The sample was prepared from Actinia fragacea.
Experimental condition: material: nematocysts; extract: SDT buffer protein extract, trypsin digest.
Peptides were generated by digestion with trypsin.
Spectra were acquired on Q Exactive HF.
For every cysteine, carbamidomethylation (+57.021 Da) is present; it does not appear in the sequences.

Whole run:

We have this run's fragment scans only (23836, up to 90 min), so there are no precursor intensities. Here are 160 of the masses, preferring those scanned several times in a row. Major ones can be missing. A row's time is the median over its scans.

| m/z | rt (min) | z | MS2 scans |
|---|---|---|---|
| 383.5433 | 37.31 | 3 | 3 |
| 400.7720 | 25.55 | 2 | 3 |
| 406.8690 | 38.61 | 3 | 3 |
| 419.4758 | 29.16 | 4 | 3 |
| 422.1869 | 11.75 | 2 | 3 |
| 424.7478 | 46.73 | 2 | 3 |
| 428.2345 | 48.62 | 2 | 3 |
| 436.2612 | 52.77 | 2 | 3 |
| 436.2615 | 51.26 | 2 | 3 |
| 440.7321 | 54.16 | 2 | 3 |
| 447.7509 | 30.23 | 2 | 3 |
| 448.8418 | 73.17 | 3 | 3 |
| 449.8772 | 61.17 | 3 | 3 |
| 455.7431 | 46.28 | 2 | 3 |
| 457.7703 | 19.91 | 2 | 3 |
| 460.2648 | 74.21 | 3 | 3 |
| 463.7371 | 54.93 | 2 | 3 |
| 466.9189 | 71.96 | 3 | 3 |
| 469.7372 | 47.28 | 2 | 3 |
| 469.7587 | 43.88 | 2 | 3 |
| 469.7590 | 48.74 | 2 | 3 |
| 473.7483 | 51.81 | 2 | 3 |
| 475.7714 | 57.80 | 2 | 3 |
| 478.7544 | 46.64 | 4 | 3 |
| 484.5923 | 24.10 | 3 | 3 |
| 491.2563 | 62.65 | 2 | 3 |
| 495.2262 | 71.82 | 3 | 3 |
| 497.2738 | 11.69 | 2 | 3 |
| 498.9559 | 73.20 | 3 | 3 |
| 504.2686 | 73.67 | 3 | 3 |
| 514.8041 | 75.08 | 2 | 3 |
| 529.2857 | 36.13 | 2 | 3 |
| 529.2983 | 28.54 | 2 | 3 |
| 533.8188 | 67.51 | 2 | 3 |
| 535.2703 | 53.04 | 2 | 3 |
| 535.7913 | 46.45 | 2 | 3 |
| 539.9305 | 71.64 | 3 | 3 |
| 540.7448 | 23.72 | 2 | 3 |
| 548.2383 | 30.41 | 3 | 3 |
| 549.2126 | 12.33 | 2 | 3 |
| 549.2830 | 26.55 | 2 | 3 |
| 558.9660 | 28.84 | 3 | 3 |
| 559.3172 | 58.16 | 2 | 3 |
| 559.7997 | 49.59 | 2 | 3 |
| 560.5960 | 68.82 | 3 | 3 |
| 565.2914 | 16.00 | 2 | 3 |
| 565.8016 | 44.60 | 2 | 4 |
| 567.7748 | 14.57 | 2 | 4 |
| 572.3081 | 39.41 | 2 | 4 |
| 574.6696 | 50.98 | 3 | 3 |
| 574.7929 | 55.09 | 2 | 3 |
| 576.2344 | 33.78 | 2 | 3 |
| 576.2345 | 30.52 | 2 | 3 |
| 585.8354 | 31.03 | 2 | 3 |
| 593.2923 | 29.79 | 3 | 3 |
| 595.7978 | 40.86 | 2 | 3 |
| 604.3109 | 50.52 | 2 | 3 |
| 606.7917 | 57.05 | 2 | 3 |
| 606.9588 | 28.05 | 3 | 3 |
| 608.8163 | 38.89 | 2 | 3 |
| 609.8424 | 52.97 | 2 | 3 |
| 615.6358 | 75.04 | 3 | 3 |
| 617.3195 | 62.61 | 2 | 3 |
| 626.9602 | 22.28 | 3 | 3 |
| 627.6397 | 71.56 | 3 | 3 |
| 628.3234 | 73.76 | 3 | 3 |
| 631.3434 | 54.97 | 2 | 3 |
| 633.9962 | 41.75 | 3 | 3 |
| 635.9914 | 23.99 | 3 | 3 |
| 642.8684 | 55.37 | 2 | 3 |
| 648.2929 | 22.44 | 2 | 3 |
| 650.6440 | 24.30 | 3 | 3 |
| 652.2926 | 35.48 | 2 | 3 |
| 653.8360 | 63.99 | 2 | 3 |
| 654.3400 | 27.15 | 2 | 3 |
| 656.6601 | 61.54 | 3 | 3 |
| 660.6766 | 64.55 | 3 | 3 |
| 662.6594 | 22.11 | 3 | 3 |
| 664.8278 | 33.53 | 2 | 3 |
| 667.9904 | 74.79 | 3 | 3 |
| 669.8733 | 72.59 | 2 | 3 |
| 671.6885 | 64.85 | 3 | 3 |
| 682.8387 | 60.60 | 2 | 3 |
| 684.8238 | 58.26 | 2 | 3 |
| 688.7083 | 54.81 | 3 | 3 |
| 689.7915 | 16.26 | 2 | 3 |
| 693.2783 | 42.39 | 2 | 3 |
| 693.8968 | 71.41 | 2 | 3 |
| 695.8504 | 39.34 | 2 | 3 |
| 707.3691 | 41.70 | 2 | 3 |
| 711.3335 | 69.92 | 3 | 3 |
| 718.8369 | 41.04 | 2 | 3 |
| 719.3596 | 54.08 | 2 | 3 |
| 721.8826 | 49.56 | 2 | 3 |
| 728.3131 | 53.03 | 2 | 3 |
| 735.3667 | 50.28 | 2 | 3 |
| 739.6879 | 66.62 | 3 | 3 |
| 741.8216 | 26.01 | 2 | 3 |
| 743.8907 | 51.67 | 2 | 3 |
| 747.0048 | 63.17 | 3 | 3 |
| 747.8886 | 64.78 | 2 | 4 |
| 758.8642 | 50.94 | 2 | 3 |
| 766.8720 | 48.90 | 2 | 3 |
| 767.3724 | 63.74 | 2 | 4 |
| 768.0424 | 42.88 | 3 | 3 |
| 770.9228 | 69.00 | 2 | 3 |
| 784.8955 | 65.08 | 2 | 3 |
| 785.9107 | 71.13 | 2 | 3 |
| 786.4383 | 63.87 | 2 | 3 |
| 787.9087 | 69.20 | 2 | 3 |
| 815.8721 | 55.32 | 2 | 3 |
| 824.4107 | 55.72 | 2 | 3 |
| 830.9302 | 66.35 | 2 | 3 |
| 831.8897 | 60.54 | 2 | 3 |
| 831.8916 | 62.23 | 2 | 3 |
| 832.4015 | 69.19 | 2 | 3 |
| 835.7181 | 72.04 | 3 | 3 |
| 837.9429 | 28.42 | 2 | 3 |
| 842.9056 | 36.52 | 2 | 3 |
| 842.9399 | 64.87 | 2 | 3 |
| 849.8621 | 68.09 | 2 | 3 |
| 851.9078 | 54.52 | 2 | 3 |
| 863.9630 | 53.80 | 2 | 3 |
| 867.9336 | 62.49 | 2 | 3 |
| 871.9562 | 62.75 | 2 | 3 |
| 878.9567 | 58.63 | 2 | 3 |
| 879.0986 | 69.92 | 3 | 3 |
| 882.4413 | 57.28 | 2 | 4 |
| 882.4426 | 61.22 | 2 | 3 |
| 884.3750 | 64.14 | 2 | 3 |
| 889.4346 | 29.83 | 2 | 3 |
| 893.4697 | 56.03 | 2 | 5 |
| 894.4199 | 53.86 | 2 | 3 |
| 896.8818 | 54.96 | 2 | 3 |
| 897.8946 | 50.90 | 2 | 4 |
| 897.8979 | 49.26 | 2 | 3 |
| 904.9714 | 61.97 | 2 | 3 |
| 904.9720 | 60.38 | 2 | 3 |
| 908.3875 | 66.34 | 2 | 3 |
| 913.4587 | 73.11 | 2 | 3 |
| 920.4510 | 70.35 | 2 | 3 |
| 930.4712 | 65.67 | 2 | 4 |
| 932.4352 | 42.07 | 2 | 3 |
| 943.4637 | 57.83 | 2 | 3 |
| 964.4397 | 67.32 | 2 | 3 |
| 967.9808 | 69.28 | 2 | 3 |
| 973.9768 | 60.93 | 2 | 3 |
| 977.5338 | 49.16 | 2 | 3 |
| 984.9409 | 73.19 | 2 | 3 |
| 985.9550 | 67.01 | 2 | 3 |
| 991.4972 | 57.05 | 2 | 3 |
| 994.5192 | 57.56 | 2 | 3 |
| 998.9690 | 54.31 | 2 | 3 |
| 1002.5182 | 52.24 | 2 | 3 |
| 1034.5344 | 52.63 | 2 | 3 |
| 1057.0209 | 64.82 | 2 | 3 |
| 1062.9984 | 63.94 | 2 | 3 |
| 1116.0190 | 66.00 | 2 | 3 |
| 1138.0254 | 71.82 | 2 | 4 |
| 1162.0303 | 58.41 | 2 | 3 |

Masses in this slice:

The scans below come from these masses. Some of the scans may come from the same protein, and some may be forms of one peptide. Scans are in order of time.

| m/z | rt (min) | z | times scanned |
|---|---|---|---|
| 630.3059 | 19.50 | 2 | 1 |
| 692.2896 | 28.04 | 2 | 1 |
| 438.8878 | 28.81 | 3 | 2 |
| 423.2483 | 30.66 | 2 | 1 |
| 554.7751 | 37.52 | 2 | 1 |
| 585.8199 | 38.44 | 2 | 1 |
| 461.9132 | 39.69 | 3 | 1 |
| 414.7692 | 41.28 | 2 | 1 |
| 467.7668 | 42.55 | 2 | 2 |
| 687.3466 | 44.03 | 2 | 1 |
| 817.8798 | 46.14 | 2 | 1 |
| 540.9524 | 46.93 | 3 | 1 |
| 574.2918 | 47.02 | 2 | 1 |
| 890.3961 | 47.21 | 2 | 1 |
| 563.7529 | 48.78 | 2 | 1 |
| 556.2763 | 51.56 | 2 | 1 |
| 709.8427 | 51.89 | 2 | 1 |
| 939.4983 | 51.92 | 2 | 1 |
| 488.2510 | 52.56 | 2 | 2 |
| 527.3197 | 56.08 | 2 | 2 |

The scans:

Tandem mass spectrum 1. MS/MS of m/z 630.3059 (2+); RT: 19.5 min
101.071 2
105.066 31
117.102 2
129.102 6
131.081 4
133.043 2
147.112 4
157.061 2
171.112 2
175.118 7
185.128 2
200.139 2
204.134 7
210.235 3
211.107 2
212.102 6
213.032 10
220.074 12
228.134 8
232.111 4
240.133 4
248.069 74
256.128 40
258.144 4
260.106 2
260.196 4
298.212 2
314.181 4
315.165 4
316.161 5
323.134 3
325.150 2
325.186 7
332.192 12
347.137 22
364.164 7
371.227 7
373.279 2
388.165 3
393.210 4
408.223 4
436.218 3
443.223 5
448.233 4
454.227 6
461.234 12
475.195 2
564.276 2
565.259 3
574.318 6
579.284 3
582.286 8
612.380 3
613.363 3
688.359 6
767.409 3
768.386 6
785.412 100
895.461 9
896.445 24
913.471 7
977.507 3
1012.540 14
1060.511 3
Top hit: SCVQPNIEQGK (0.99)
Matched peaks: 101.071: imm(Q); 129.102: y1-H2O; 133.043: imm(C(cam)); 147.112: y1; 200.139: int. VQ-CO; 204.134: y2; 212.102: int. PN; 220.074: a2; 228.134: int. VQ; 232.111: int. CV-CO; 248.069: b2; 260.106: int. CV; 314.181: y3-H2O; 315.165: y3-NH3; 325.186: int. VQP; 332.192: y3; 347.137: b3; 388.165: int. CVQ; 393.210: y7(2+); 443.223: y4-H2O; 448.233: y8-H2O(2+); 454.227: int. PNIE; 461.234: y4; 475.195: b4; 574.318: y5; 582.286: int. PNIEQ; 688.359: y6; 767.409: y7-H2O; 768.386: y7-NH3; 785.412: y7; 895.461: y8-H2O; 896.445: y8-NH3; 913.471: y8; 1012.540: y9

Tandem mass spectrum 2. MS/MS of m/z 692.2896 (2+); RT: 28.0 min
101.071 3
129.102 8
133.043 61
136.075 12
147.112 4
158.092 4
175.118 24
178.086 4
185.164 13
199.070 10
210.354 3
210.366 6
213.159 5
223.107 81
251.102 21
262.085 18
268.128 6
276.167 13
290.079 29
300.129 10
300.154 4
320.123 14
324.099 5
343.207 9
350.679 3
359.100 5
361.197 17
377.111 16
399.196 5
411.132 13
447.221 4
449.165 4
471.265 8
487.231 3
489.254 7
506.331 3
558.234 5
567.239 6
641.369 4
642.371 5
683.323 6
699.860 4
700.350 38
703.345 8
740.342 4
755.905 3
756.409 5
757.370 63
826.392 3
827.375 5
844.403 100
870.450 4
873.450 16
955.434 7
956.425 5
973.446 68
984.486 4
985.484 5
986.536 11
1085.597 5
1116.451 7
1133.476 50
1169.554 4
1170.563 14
Top hit: SYCESGPNQWR (0.99)
Matched peaks: 101.071: imm(Q); 133.043: imm(C(cam)); 136.075: imm(Y); 158.092: y1-NH3; 175.118: y1; 223.107: a2; 251.102: b2; 262.085: int. CE-CO; 290.079: int. CE; 324.099: int. YC; 350.679: y5(2+); 359.100: int. CES-H2O; 361.197: y2; 377.111: int. CES; 411.132: b3; 487.231: y8(2+); 489.254: y3; 558.234: y9-H2O(2+); 567.239: y9(2+); 683.323: y5-NH3; 700.350: y5; 740.342: y6-NH3; 757.370: y6; 826.392: y7-H2O; 827.375: y7-NH3; 844.403: y7; 955.434: y8-H2O; 956.425: y8-NH3; 973.446: y8; 1116.451: y9-NH3; 1133.476: y9
Probably co-isolated: LVNANDNGLGAPAR/2 at m/z 691.36, with 213.159: b2; 343.207: y3; 471.265: y5; 641.369: y7; 984.486: y10; 1169.554: y12

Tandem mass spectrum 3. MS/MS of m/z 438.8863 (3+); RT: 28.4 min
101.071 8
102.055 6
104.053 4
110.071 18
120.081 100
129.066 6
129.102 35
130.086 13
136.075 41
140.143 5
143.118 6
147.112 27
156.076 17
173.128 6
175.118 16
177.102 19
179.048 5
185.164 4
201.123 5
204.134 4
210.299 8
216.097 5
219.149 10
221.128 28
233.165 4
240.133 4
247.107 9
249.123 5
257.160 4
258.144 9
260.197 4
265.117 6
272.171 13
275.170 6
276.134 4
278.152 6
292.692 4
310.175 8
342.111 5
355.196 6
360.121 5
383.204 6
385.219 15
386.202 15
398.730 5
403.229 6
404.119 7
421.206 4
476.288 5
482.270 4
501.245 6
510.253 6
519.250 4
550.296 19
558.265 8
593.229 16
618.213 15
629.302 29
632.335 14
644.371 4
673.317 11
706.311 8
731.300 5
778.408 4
Top hit: NGEHVDLFQQK (0.99)
Matched peaks: 101.071: imm(Q); 102.055: imm(E); 110.071: imm(H); 120.081: imm(F); 129.102: y1-H2O; 130.086: y1-NH3; 147.112: y1; 257.160: y2-H2O; 258.144: y2-NH3; 275.170: y2; 385.219: y3-H2O; 386.202: y3-NH3; 403.229: y3; 550.296: y4; 778.408: y6

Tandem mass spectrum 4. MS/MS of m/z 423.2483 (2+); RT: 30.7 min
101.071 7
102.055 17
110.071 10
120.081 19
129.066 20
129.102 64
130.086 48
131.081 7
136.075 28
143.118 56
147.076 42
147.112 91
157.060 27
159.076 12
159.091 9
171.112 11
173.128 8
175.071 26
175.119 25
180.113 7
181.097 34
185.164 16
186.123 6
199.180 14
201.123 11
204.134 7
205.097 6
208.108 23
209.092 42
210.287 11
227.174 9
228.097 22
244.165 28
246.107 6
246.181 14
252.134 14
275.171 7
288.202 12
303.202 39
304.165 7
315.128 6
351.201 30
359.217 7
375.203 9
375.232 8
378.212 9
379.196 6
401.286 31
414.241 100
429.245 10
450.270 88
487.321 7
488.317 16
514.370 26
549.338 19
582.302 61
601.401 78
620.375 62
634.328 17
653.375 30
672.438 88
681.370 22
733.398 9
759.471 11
Top hit: QPAVFGVK (0.99)
Matched peaks: 101.071: a1; 120.081: imm(F); 129.102: y1-H2O; 130.086: y1-NH3; 143.118: int. AV-CO; 147.112: y1; 171.112: int. AV; 205.097: int. FG; 208.108: b2-H2O; 209.092: b2-NH3; 246.181: y2; 275.171: y5(2+); 303.202: y3; 304.165: int. VFG; 359.217: y7(2+); 375.203: int. AVFG; 378.212: b4-H2O; 379.196: b4-NH3; 414.241: prec-H2O(2+); 450.270: y4; 549.338: y5; 582.302: b6-H2O; 620.375: y6; 681.370: b7-H2O
Probably co-isolated: SSASIILR/2 at m/z 423.76, with 175.071: b2; 175.119: y1; 246.107: b3; 288.202: y2; 401.286: y3; 514.370: y4; 601.401: y5; 672.438: y6; 759.471: y7

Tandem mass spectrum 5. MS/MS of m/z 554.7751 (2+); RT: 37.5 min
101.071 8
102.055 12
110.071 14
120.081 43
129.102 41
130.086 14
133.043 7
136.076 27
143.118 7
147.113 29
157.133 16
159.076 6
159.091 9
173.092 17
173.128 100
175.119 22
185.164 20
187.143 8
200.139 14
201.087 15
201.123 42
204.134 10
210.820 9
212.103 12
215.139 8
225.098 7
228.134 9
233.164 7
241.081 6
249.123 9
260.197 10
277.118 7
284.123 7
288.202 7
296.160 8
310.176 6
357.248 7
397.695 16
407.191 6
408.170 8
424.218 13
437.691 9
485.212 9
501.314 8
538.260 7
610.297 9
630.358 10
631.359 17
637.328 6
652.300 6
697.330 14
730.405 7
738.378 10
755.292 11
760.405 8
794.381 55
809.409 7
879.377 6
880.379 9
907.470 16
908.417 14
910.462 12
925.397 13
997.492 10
Top hit: SLNPSWNYK (0.99)
Matched peaks: 129.102: y1-H2O; 130.086: y1-NH3; 136.076: imm(Y); 147.113: y1; 159.091: imm(W); 173.128: a2; 201.123: b2; 310.176: y2; 397.695: y6(2+); 407.191: y3-NH3; 424.218: y3; 485.212: int. NPSW; 610.297: y4; 697.330: y5; 794.381: y6; 908.417: y7

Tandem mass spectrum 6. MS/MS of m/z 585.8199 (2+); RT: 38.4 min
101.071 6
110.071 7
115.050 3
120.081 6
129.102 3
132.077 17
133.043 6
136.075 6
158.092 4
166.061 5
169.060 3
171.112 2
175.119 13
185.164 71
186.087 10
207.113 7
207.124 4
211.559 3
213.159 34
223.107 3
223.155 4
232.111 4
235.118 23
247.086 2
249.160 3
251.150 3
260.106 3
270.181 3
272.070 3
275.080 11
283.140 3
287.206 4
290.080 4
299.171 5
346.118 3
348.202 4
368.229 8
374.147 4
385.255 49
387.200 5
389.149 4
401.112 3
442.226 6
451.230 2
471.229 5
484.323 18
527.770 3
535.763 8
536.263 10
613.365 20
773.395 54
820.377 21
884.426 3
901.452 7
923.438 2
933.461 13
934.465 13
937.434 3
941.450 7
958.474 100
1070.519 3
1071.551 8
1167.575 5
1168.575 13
Top hit: VLGQCEVPLR (0.99)
Matched peaks: 101.071: imm(Q); 133.043: imm(C(cam)); 158.092: y1-NH3; 171.112: int. LG; 175.119: y1; 185.164: a2; 186.087: int. GQ; 213.159: b2; 270.181: b3; 272.070: int. CE-H2O; 290.080: int. CE; 299.171: int. LGQ; 346.118: int. GQC; 368.229: y3-NH3; 385.255: y3; 387.200: y6(2+); 389.149: int. CEV; 442.226: y7-H2O(2+); 451.230: y7(2+); 471.229: y8-NH3(2+); 484.323: y4; 527.770: y9-NH3(2+); 613.365: y5; 773.395: y6; 884.426: y7-NH3; 901.452: y7; 941.450: y8-NH3; 958.474: y8; 1071.551: y9
Probably co-isolated: NCVIVPHIGSAEEATR/3 at m/z 584.96, with 275.080: b2; 374.147: b3; 820.377: y8; 933.461: y9; 1070.519: y10; 1167.575: y11

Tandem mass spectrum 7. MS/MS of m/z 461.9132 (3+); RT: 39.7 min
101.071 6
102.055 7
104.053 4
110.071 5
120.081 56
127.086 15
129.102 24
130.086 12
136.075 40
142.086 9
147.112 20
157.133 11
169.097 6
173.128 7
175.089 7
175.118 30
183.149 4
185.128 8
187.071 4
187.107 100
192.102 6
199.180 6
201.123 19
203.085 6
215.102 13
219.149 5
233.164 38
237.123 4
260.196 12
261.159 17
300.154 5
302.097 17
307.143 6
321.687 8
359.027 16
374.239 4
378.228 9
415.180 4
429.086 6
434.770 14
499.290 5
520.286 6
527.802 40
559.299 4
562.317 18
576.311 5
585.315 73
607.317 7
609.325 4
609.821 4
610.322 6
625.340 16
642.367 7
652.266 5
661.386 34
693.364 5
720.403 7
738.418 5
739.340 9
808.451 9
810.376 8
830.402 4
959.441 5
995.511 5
Top hit: DVDGEILPVRDR (0.99)
Matched peaks: 102.055: imm(E); 175.118: y1; 187.107: a2; 215.102: b2; 300.154: int. GEI; 302.097: int. DGE; 321.687: y5(2+); 378.228: y6(2+); 415.180: int. DGEI; 434.770: y7(2+); 499.290: y8(2+); 527.802: y9(2+); 576.311: y10-H2O(2+); 585.315: y10(2+); 625.340: y5-NH3; 642.367: y5; 738.418: y6-NH3

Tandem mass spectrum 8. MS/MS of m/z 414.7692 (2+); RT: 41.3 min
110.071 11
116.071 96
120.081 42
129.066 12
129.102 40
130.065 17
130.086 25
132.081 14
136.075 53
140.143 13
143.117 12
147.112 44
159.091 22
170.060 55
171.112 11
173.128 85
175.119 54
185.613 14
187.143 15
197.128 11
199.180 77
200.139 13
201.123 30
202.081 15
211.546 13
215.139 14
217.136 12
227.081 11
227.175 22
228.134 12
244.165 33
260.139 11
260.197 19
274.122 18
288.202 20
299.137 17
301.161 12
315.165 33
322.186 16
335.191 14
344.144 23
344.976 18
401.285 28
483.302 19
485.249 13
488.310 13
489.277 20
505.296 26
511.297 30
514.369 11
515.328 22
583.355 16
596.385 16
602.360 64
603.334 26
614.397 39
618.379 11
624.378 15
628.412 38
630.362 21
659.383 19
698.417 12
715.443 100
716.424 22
Top hit: LTVNIIR (0.95)
Matched peaks: 175.119: y1; 187.143: a2; 197.128: b2-H2O; 215.139: b2; 288.202: y2; 401.285: y3; 515.328: y4; 614.397: y5; 698.417: y6-NH3; 715.443: y6

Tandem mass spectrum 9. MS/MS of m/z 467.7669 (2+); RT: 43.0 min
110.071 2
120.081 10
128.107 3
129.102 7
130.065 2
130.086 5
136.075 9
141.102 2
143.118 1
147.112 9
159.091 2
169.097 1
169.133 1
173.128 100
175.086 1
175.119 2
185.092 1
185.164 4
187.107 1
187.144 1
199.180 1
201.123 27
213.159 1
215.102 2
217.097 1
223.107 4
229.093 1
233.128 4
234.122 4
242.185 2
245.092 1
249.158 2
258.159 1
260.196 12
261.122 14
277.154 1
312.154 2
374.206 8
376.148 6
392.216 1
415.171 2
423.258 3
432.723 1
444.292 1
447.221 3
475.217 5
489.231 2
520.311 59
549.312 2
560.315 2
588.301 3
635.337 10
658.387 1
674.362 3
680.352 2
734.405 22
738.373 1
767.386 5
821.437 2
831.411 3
Top hit: SLVDPYIK (0.99)
Matched peaks: 129.102: y1-H2O; 130.086: y1-NH3; 136.075: imm(Y); 147.112: y1; 173.128: a2; 185.164: int. LV-CO; 187.107: int. VD-CO; 201.123: b2; 213.159: int. LV; 215.102: int. VD; 233.128: int. PY-CO; 242.185: y2-H2O; 249.158: int. YI-CO; 260.196: y2; 261.122: int. PY; 277.154: int. YI; 312.154: int. VDP; 374.206: int. PYI; 376.148: int. DPY; 423.258: y3; 475.217: int. VDPY; 489.231: int. DPYI; 520.311: y4; 635.337: y5; 734.405: y6

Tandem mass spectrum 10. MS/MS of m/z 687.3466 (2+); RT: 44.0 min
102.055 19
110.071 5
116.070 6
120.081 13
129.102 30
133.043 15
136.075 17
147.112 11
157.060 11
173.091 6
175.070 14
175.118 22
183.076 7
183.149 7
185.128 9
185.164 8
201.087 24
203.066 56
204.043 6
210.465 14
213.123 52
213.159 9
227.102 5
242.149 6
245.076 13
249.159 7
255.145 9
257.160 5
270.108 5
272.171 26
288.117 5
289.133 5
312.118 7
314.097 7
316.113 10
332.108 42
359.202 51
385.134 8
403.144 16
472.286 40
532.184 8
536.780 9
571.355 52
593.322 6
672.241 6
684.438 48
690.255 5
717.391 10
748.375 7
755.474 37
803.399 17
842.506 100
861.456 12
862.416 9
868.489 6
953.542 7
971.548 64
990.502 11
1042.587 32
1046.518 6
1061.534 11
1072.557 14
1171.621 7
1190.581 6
Top hit: SDEAESALVLSPR (0.99)
Matched peaks: 102.055: imm(E); 173.091: int. EA-CO; 175.070: a2; 175.118: y1; 183.076: int. EA-H2O; 185.128: int. AL; 185.164: int. LV-CO; 201.087: int. EA; 203.066: b2; 213.159: int. LV; 245.076: int. DE; 255.145: y2-NH3; 270.108: int. AES-H2O; 272.171: y2; 288.117: int. AES; 314.097: b3-H2O; 316.113: int. DEA; 332.108: b3; 359.202: y3; 385.134: b4-H2O; 403.144: b4; 472.286: y4; 532.184: b5; 571.355: y5; 672.241: b7-H2O; 684.438: y6; 690.255: b7; 755.474: y7; 842.506: y8; 953.542: y9-H2O; 971.548: y9; 1042.587: y10; 1171.621: y11

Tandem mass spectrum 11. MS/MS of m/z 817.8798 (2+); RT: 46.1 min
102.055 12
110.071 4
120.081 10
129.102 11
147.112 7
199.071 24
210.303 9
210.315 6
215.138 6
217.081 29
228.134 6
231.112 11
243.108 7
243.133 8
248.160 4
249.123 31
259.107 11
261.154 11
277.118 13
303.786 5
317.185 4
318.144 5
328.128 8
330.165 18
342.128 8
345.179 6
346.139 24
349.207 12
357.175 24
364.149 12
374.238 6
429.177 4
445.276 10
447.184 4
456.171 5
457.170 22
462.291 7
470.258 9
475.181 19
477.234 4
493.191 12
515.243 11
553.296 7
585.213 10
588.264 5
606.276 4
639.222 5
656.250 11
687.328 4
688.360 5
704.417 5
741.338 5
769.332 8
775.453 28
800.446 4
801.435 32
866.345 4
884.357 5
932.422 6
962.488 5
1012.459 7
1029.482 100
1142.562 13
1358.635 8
Top hit: EFSELPDENEALNK (0.99)
Matched peaks: 102.055: a1; 120.081: imm(F); 129.102: y1-H2O; 147.112: y1; 199.071: int. SE-H2O; 215.138: int. EL-CO; 217.081: int. SE; 228.134: int. LN; 243.133: int. EL; 249.123: a2; 259.107: b2-H2O; 261.154: y2; 277.118: b2; 330.165: int. SEL; 342.128: int. PDE; 346.139: b3-H2O; 364.149: b3; 374.238: y3; 445.276: y4; 456.171: int. PDEN; 475.181: b4-H2O; 477.234: int. FSEL; 493.191: b4; 515.243: y9(2+); 585.213: int. PDENE; 588.264: b5-H2O; 606.276: b5; 656.250: int. PDENEA; 688.360: y6; 932.422: y8; 1012.459: y9-NH3; 1029.482: y9; 1142.562: y10; 1358.635: y12

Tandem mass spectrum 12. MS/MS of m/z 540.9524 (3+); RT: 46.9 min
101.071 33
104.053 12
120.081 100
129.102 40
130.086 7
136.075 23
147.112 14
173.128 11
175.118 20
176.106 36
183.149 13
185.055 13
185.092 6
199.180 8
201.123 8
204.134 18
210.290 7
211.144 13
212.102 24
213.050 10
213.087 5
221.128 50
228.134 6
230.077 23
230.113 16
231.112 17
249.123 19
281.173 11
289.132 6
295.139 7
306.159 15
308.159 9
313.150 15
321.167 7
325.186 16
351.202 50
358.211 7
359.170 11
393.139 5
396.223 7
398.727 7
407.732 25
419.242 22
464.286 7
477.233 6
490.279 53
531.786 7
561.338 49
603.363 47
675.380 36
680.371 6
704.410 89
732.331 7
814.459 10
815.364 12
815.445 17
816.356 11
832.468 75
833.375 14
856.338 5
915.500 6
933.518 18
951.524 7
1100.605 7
Top hit: DNYKPNTLNPIFGK (0.99)
Matched peaks: 120.081: imm(F); 129.102: y1-H2O; 130.086: y1-NH3; 136.075: imm(Y); 147.112: y1; 176.106: y3(2+); 204.134: y2; 213.050: b2-NH3; 230.077: b2; 281.173: y5(2+); 295.139: int. PNT-H2O; 313.150: int. PNT; 325.186: int. LNP; 351.202: y3; 358.211: int. PIF; 393.139: b3; 464.286: y4; 561.338: y5; 675.380: y6; 732.331: b6; 815.364: b7-H2O; 816.356: b7-NH3; 833.375: b7; 1100.605: y10

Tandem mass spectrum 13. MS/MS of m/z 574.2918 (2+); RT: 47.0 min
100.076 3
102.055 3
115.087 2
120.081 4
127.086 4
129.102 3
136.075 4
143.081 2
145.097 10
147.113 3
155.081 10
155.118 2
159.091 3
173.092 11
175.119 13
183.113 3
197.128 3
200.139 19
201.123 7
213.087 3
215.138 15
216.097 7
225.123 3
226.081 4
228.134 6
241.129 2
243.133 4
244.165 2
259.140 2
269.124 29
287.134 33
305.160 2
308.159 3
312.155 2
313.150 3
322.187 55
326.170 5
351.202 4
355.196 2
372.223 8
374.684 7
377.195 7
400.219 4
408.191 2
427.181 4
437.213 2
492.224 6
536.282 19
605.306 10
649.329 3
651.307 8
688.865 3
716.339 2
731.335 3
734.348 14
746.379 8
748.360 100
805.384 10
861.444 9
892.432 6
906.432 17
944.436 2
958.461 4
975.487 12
Top hit: ATNLPDVDFR (0.99)
Matched peaks: 120.081: imm(F); 145.097: a2; 155.081: b2-H2O; 173.092: b2; 175.119: y1; 200.139: int. NL-CO; 213.087: int. PD; 216.097: int. TN; 228.134: int. NL; 259.140: a3; 269.124: b3-H2O; 287.134: b3; 305.160: y2-NH3; 312.155: int. PDV; 322.187: y2; 326.170: int. LPD; 372.223: a4; 374.684: y6(2+); 400.219: b4; 427.181: int. PDVD; 437.213: y3; 536.282: y4; 651.307: y5; 731.335: y6-NH3; 748.360: y6; 861.444: y7; 958.461: y8-NH3; 975.487: y8

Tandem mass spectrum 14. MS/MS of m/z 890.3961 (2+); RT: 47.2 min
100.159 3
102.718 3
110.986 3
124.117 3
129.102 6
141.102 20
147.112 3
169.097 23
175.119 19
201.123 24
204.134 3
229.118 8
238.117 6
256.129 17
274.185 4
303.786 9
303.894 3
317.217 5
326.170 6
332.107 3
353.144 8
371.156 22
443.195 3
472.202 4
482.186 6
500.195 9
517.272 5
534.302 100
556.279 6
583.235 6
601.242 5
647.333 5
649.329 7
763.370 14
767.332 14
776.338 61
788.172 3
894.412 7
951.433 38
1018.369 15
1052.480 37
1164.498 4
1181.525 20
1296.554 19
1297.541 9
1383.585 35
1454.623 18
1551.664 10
Top hit: DLPASDETGMNDPYVR (0.99)
Matched peaks: 141.102: int. PA-CO; 169.097: int. PA; 175.119: y1; 201.123: a2; 229.118: b2; 238.117: int. PAS-H2O; 256.129: int. PAS; 274.185: y2; 326.170: b3; 332.107: int. SDE; 371.156: int. PASD; 500.195: int. PASDE; 517.272: y4-NH3; 534.302: y4; 601.242: int. PASDET; 649.329: y5; 763.370: y6; 767.332: y14-H2O(2+); 776.338: y14(2+); 894.412: y7; 951.433: y8; 1052.480: y9; 1164.498: y10-NH3; 1181.525: y10; 1296.554: y11; 1383.585: y12; 1454.623: y13; 1551.664: y14

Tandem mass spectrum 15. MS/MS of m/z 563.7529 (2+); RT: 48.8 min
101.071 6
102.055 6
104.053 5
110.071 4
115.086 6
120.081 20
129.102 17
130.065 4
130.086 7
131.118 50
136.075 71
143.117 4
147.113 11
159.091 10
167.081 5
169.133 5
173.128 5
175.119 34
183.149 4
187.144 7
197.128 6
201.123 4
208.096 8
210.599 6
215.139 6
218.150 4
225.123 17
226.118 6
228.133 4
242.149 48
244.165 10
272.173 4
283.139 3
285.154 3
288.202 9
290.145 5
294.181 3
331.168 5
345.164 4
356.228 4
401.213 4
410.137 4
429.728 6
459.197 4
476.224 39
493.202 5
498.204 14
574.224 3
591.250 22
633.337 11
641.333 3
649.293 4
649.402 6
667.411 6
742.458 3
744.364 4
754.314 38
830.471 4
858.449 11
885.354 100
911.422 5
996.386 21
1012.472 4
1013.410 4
Top hit: LQMYDWDR (0.99)
Matched peaks: 101.071: imm(Q); 104.053: imm(M); 136.075: imm(Y); 159.091: imm(W); 175.119: y1; 225.123: b2-NH3; 242.149: b2; 290.145: y2; 410.137: int. MYD; 459.197: y3-NH3; 476.224: y3; 498.204: y7-H2O(2+); 574.224: y4-NH3; 591.250: y4; 754.314: y5; 885.354: y6; 996.386: y7-NH3; 1013.410: y7
Probably co-isolated: KLNPLTYPQGLNMAK/3 at m/z 563.31, with 147.113: y1; 218.150: y2; 356.228: b3; 633.337: y6; 667.411: b6; 830.471: b7; 858.449: y8

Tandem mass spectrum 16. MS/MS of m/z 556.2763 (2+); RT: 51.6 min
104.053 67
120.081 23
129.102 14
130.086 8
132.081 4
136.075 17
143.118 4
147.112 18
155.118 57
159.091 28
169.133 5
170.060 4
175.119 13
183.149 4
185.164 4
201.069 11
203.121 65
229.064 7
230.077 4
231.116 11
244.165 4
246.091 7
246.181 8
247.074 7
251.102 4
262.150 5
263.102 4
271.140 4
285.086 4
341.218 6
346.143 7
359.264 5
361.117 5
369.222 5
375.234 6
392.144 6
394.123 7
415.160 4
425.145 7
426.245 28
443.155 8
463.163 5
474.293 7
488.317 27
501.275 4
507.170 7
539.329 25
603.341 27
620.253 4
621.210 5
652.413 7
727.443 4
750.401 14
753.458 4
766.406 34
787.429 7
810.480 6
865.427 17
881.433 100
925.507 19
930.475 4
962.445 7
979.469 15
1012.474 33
Top hit: VMDYDLLSR (0.80); alternatively VMDYDLISR (0.20)
Matched peaks (top candidate): 104.053: imm(M); 136.075: imm(Y); 175.119: y1; 203.121: a2; 231.116: b2; 247.074: int. MD; 262.150: y2; 346.143: b3; 375.234: y3; 394.123: int. DYD; 488.317: y4; 603.341: y5; 766.406: y6; 881.433: y7; 1012.474: y8

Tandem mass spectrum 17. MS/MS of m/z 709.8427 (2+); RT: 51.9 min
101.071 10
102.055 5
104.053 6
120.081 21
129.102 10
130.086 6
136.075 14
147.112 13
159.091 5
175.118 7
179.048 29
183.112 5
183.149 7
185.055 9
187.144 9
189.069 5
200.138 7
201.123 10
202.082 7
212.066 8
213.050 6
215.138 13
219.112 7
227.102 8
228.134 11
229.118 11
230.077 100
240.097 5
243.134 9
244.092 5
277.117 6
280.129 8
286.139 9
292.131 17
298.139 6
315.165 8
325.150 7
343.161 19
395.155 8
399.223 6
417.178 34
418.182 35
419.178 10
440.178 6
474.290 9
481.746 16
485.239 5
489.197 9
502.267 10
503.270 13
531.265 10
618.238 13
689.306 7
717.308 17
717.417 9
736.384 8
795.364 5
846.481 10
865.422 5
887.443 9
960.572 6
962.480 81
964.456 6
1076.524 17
Top hit: DNLNPEFDEVVK (0.99)
Matched peaks: 102.055: imm(E); 120.081: imm(F); 129.102: y1-H2O; 130.086: y1-NH3; 147.112: y1; 200.138: int. NL-CO; 201.123: int. EV-CO; 202.082: a2; 212.066: b2-H2O; 213.050: b2-NH3; 227.102: int. PE; 228.134: int. NL; 229.118: int. EV; 230.077: b2; 277.117: int. EF; 315.165: a3; 325.150: b3-H2O; 343.161: b3; 440.178: b4-NH3; 474.290: y4; 481.746: y8(2+); 489.197: int. PEFD; 618.238: int. PEFDE; 717.308: int. PEFDEV; 736.384: y6; 865.422: y7; 962.480: y8; 1076.524: y9

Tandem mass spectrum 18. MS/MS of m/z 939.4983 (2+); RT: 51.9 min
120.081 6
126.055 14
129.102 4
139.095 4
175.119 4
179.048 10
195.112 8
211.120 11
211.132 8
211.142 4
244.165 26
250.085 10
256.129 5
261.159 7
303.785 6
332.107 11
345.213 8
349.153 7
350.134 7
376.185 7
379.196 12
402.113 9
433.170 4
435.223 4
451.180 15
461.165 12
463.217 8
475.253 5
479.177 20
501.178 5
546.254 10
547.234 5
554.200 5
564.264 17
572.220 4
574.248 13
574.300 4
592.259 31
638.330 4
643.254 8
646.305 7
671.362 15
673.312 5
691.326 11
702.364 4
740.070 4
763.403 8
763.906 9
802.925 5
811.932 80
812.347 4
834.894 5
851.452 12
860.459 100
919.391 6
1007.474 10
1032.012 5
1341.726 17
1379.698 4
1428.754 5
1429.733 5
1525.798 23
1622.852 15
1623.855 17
Top hit: SAPPPSPSTLQIEVETPK (0.90)
Matched peaks: 129.102: y1-H2O; 195.112: int. PP; 244.165: y2; 256.129: b3; 345.213: y3; 379.196: int. PPPS; 671.362: y12(2+); 702.364: y6; 763.403: y14(2+); 763.906: y14(2+) isotope; 802.925: y15-H2O(2+); 811.932: y15(2+); 851.452: y16-H2O(2+); 860.459: y16(2+); 1341.726: y12; 1428.754: y13; 1525.798: y14; 1622.852: y15; 1623.855: y15 isotope

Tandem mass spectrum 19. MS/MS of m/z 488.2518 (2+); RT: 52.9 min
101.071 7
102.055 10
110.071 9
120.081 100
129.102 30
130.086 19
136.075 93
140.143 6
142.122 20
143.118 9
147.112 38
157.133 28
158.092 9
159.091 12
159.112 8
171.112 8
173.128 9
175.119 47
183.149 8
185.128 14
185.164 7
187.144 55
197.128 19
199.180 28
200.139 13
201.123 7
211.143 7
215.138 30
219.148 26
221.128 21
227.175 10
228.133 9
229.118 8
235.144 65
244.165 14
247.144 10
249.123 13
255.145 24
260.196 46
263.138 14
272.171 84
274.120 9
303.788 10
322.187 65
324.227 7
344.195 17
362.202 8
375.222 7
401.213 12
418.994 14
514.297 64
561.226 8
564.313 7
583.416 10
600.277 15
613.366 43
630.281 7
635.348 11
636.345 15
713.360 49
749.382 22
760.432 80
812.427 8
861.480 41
Top hit: YVIYDFR (0.99)
Matched peaks: 120.081: imm(F); 136.075: imm(Y); 158.092: y1-NH3; 175.119: y1; 235.144: a2; 263.138: b2; 322.187: y2; 600.277: y4; 713.360: y5; 812.427: y6

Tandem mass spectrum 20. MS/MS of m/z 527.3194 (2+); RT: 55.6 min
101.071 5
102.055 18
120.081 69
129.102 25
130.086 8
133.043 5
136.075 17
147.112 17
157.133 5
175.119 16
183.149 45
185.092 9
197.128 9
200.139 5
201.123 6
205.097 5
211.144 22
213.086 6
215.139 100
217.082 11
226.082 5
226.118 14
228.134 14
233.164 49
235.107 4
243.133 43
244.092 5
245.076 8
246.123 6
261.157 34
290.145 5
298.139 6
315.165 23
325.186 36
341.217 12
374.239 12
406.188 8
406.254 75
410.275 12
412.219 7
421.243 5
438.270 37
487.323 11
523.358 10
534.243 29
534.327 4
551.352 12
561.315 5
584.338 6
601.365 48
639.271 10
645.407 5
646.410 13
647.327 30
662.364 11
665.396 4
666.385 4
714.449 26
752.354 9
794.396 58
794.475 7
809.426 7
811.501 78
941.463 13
Top hit: LEPLNLLNK (0.99)
Matched peaks: 102.055: imm(E); 129.102: y1-H2O; 130.086: y1-NH3; 147.112: y1; 215.139: a2; 243.133: b2; 261.157: y2; 325.186: int. PLN; 341.217: int. LNL; 374.239: y3; 406.254: y7(2+); 438.270: int. PLNL; 487.323: y4; 551.352: int. PLNLL; 584.338: y5-NH3; 601.365: y5; 665.396: int. PLNLLN; 714.449: y6; 794.475: y7-NH3; 811.501: y7

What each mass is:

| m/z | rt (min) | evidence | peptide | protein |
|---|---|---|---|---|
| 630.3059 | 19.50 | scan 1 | SCVQPNIEQGK | Myoferlin-like isoform X1 (A0A6P8HCV5) |
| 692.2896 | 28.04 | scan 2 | SYCESGPNQWR | Myoferlin-like isoform X1 (A0A6P8HCV5) |
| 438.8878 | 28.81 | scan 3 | NGEHVDLFQQK | Myoferlin-like isoform X1 (A0A6P8HCV5) |
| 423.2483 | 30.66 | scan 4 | QPAVFGVK | Myoferlin-like isoform X1 (A0A6P8HCV5) |
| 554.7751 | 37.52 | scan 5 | SLNPSWNYK | Uncharacterized protein LOC116294313 isoform X1 (A0A6P8HYR3) |
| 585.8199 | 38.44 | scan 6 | VLGQCEVPLR | Myoferlin-like isoform X1 (A0A6P8HCV5) |
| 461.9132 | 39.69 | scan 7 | DVDGEILPVRDR | Myoferlin-like isoform X1 (A0A6P8HCV5) |
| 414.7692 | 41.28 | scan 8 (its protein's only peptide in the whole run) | LTVNIIR | Synaptotagmin-16-like isoform X1 (A0A6P8J1P5) (rests on one peptide) |
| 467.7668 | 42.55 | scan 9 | SLVDPYIK | Myoferlin-like isoform X1 (A0A6P8HCV5) |
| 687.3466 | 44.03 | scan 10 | SDEAESALVLSPR | Myoferlin-like isoform X1 (A0A6P8HCV5) |
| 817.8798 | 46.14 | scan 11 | EFSELPDENEALNK | Myoferlin-like isoform X1 (A0A6P8HCV5) |
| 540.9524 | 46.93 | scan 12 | DNYKPNTLNPIFGK | Myoferlin-like isoform X1 (A0A6P8HCV5) |
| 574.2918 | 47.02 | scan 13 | ATNLPDVDFR | Myoferlin-like isoform X1 (A0A6P8HCV5) |
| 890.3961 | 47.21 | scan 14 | DLPASDETGMNDPYVR | Myoferlin-like isoform X1 (A0A6P8HCV5) |
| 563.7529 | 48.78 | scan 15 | LQMYDWDR | Myoferlin-like isoform X1 (A0A6P8HCV5) |
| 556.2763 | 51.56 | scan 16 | VMDYDLLSR (I or L uncertain) | Myoferlin-like isoform X1 (A0A6P8HCV5) |
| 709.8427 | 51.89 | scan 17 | DNLNPEFDEVVK | Uncharacterized protein LOC116294313 isoform X1 (A0A6P8HYR3) |
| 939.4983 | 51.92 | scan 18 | SAPPPSPSTLQIEVETPK | Myoferlin-like isoform X1 (A0A6P8HCV5) |
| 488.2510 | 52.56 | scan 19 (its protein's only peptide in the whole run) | YVIYDFR | Cofilin-like (A0A6P8IHC5) (rests on one peptide) |
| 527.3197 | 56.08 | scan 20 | LEPLNLLNK | Myoferlin-like isoform X1 (A0A6P8HCV5) |

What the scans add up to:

- Scans 1, 2, 3, 4, 6, 7, 9, 10, 11, 12, 13, 14, 15, 16, 18 and 20: 16 peptides of Myoferlin-like isoform X1 (LOC116291256, A0A6P8HCV5, Actinia tenebrosa). These scans cover residues 9-18, 81-90, 379-386, 425-432, 472-479, 521-534, 661-669, 1123-1135, 1157-1172, 1304-1315, 1422-1439, 1730-1743, 1761-1769, 1797-1807, 1895-1905 and 2075-2085 of its 2198 residues.
- Scans 5 and 17: 2 peptides of Uncharacterized protein LOC116294313 isoform X1 (LOC116294313, A0A6P8HYR3, Actinia tenebrosa). These scans cover residues 1263-1274 and 1416-1424 of its 1508 residues.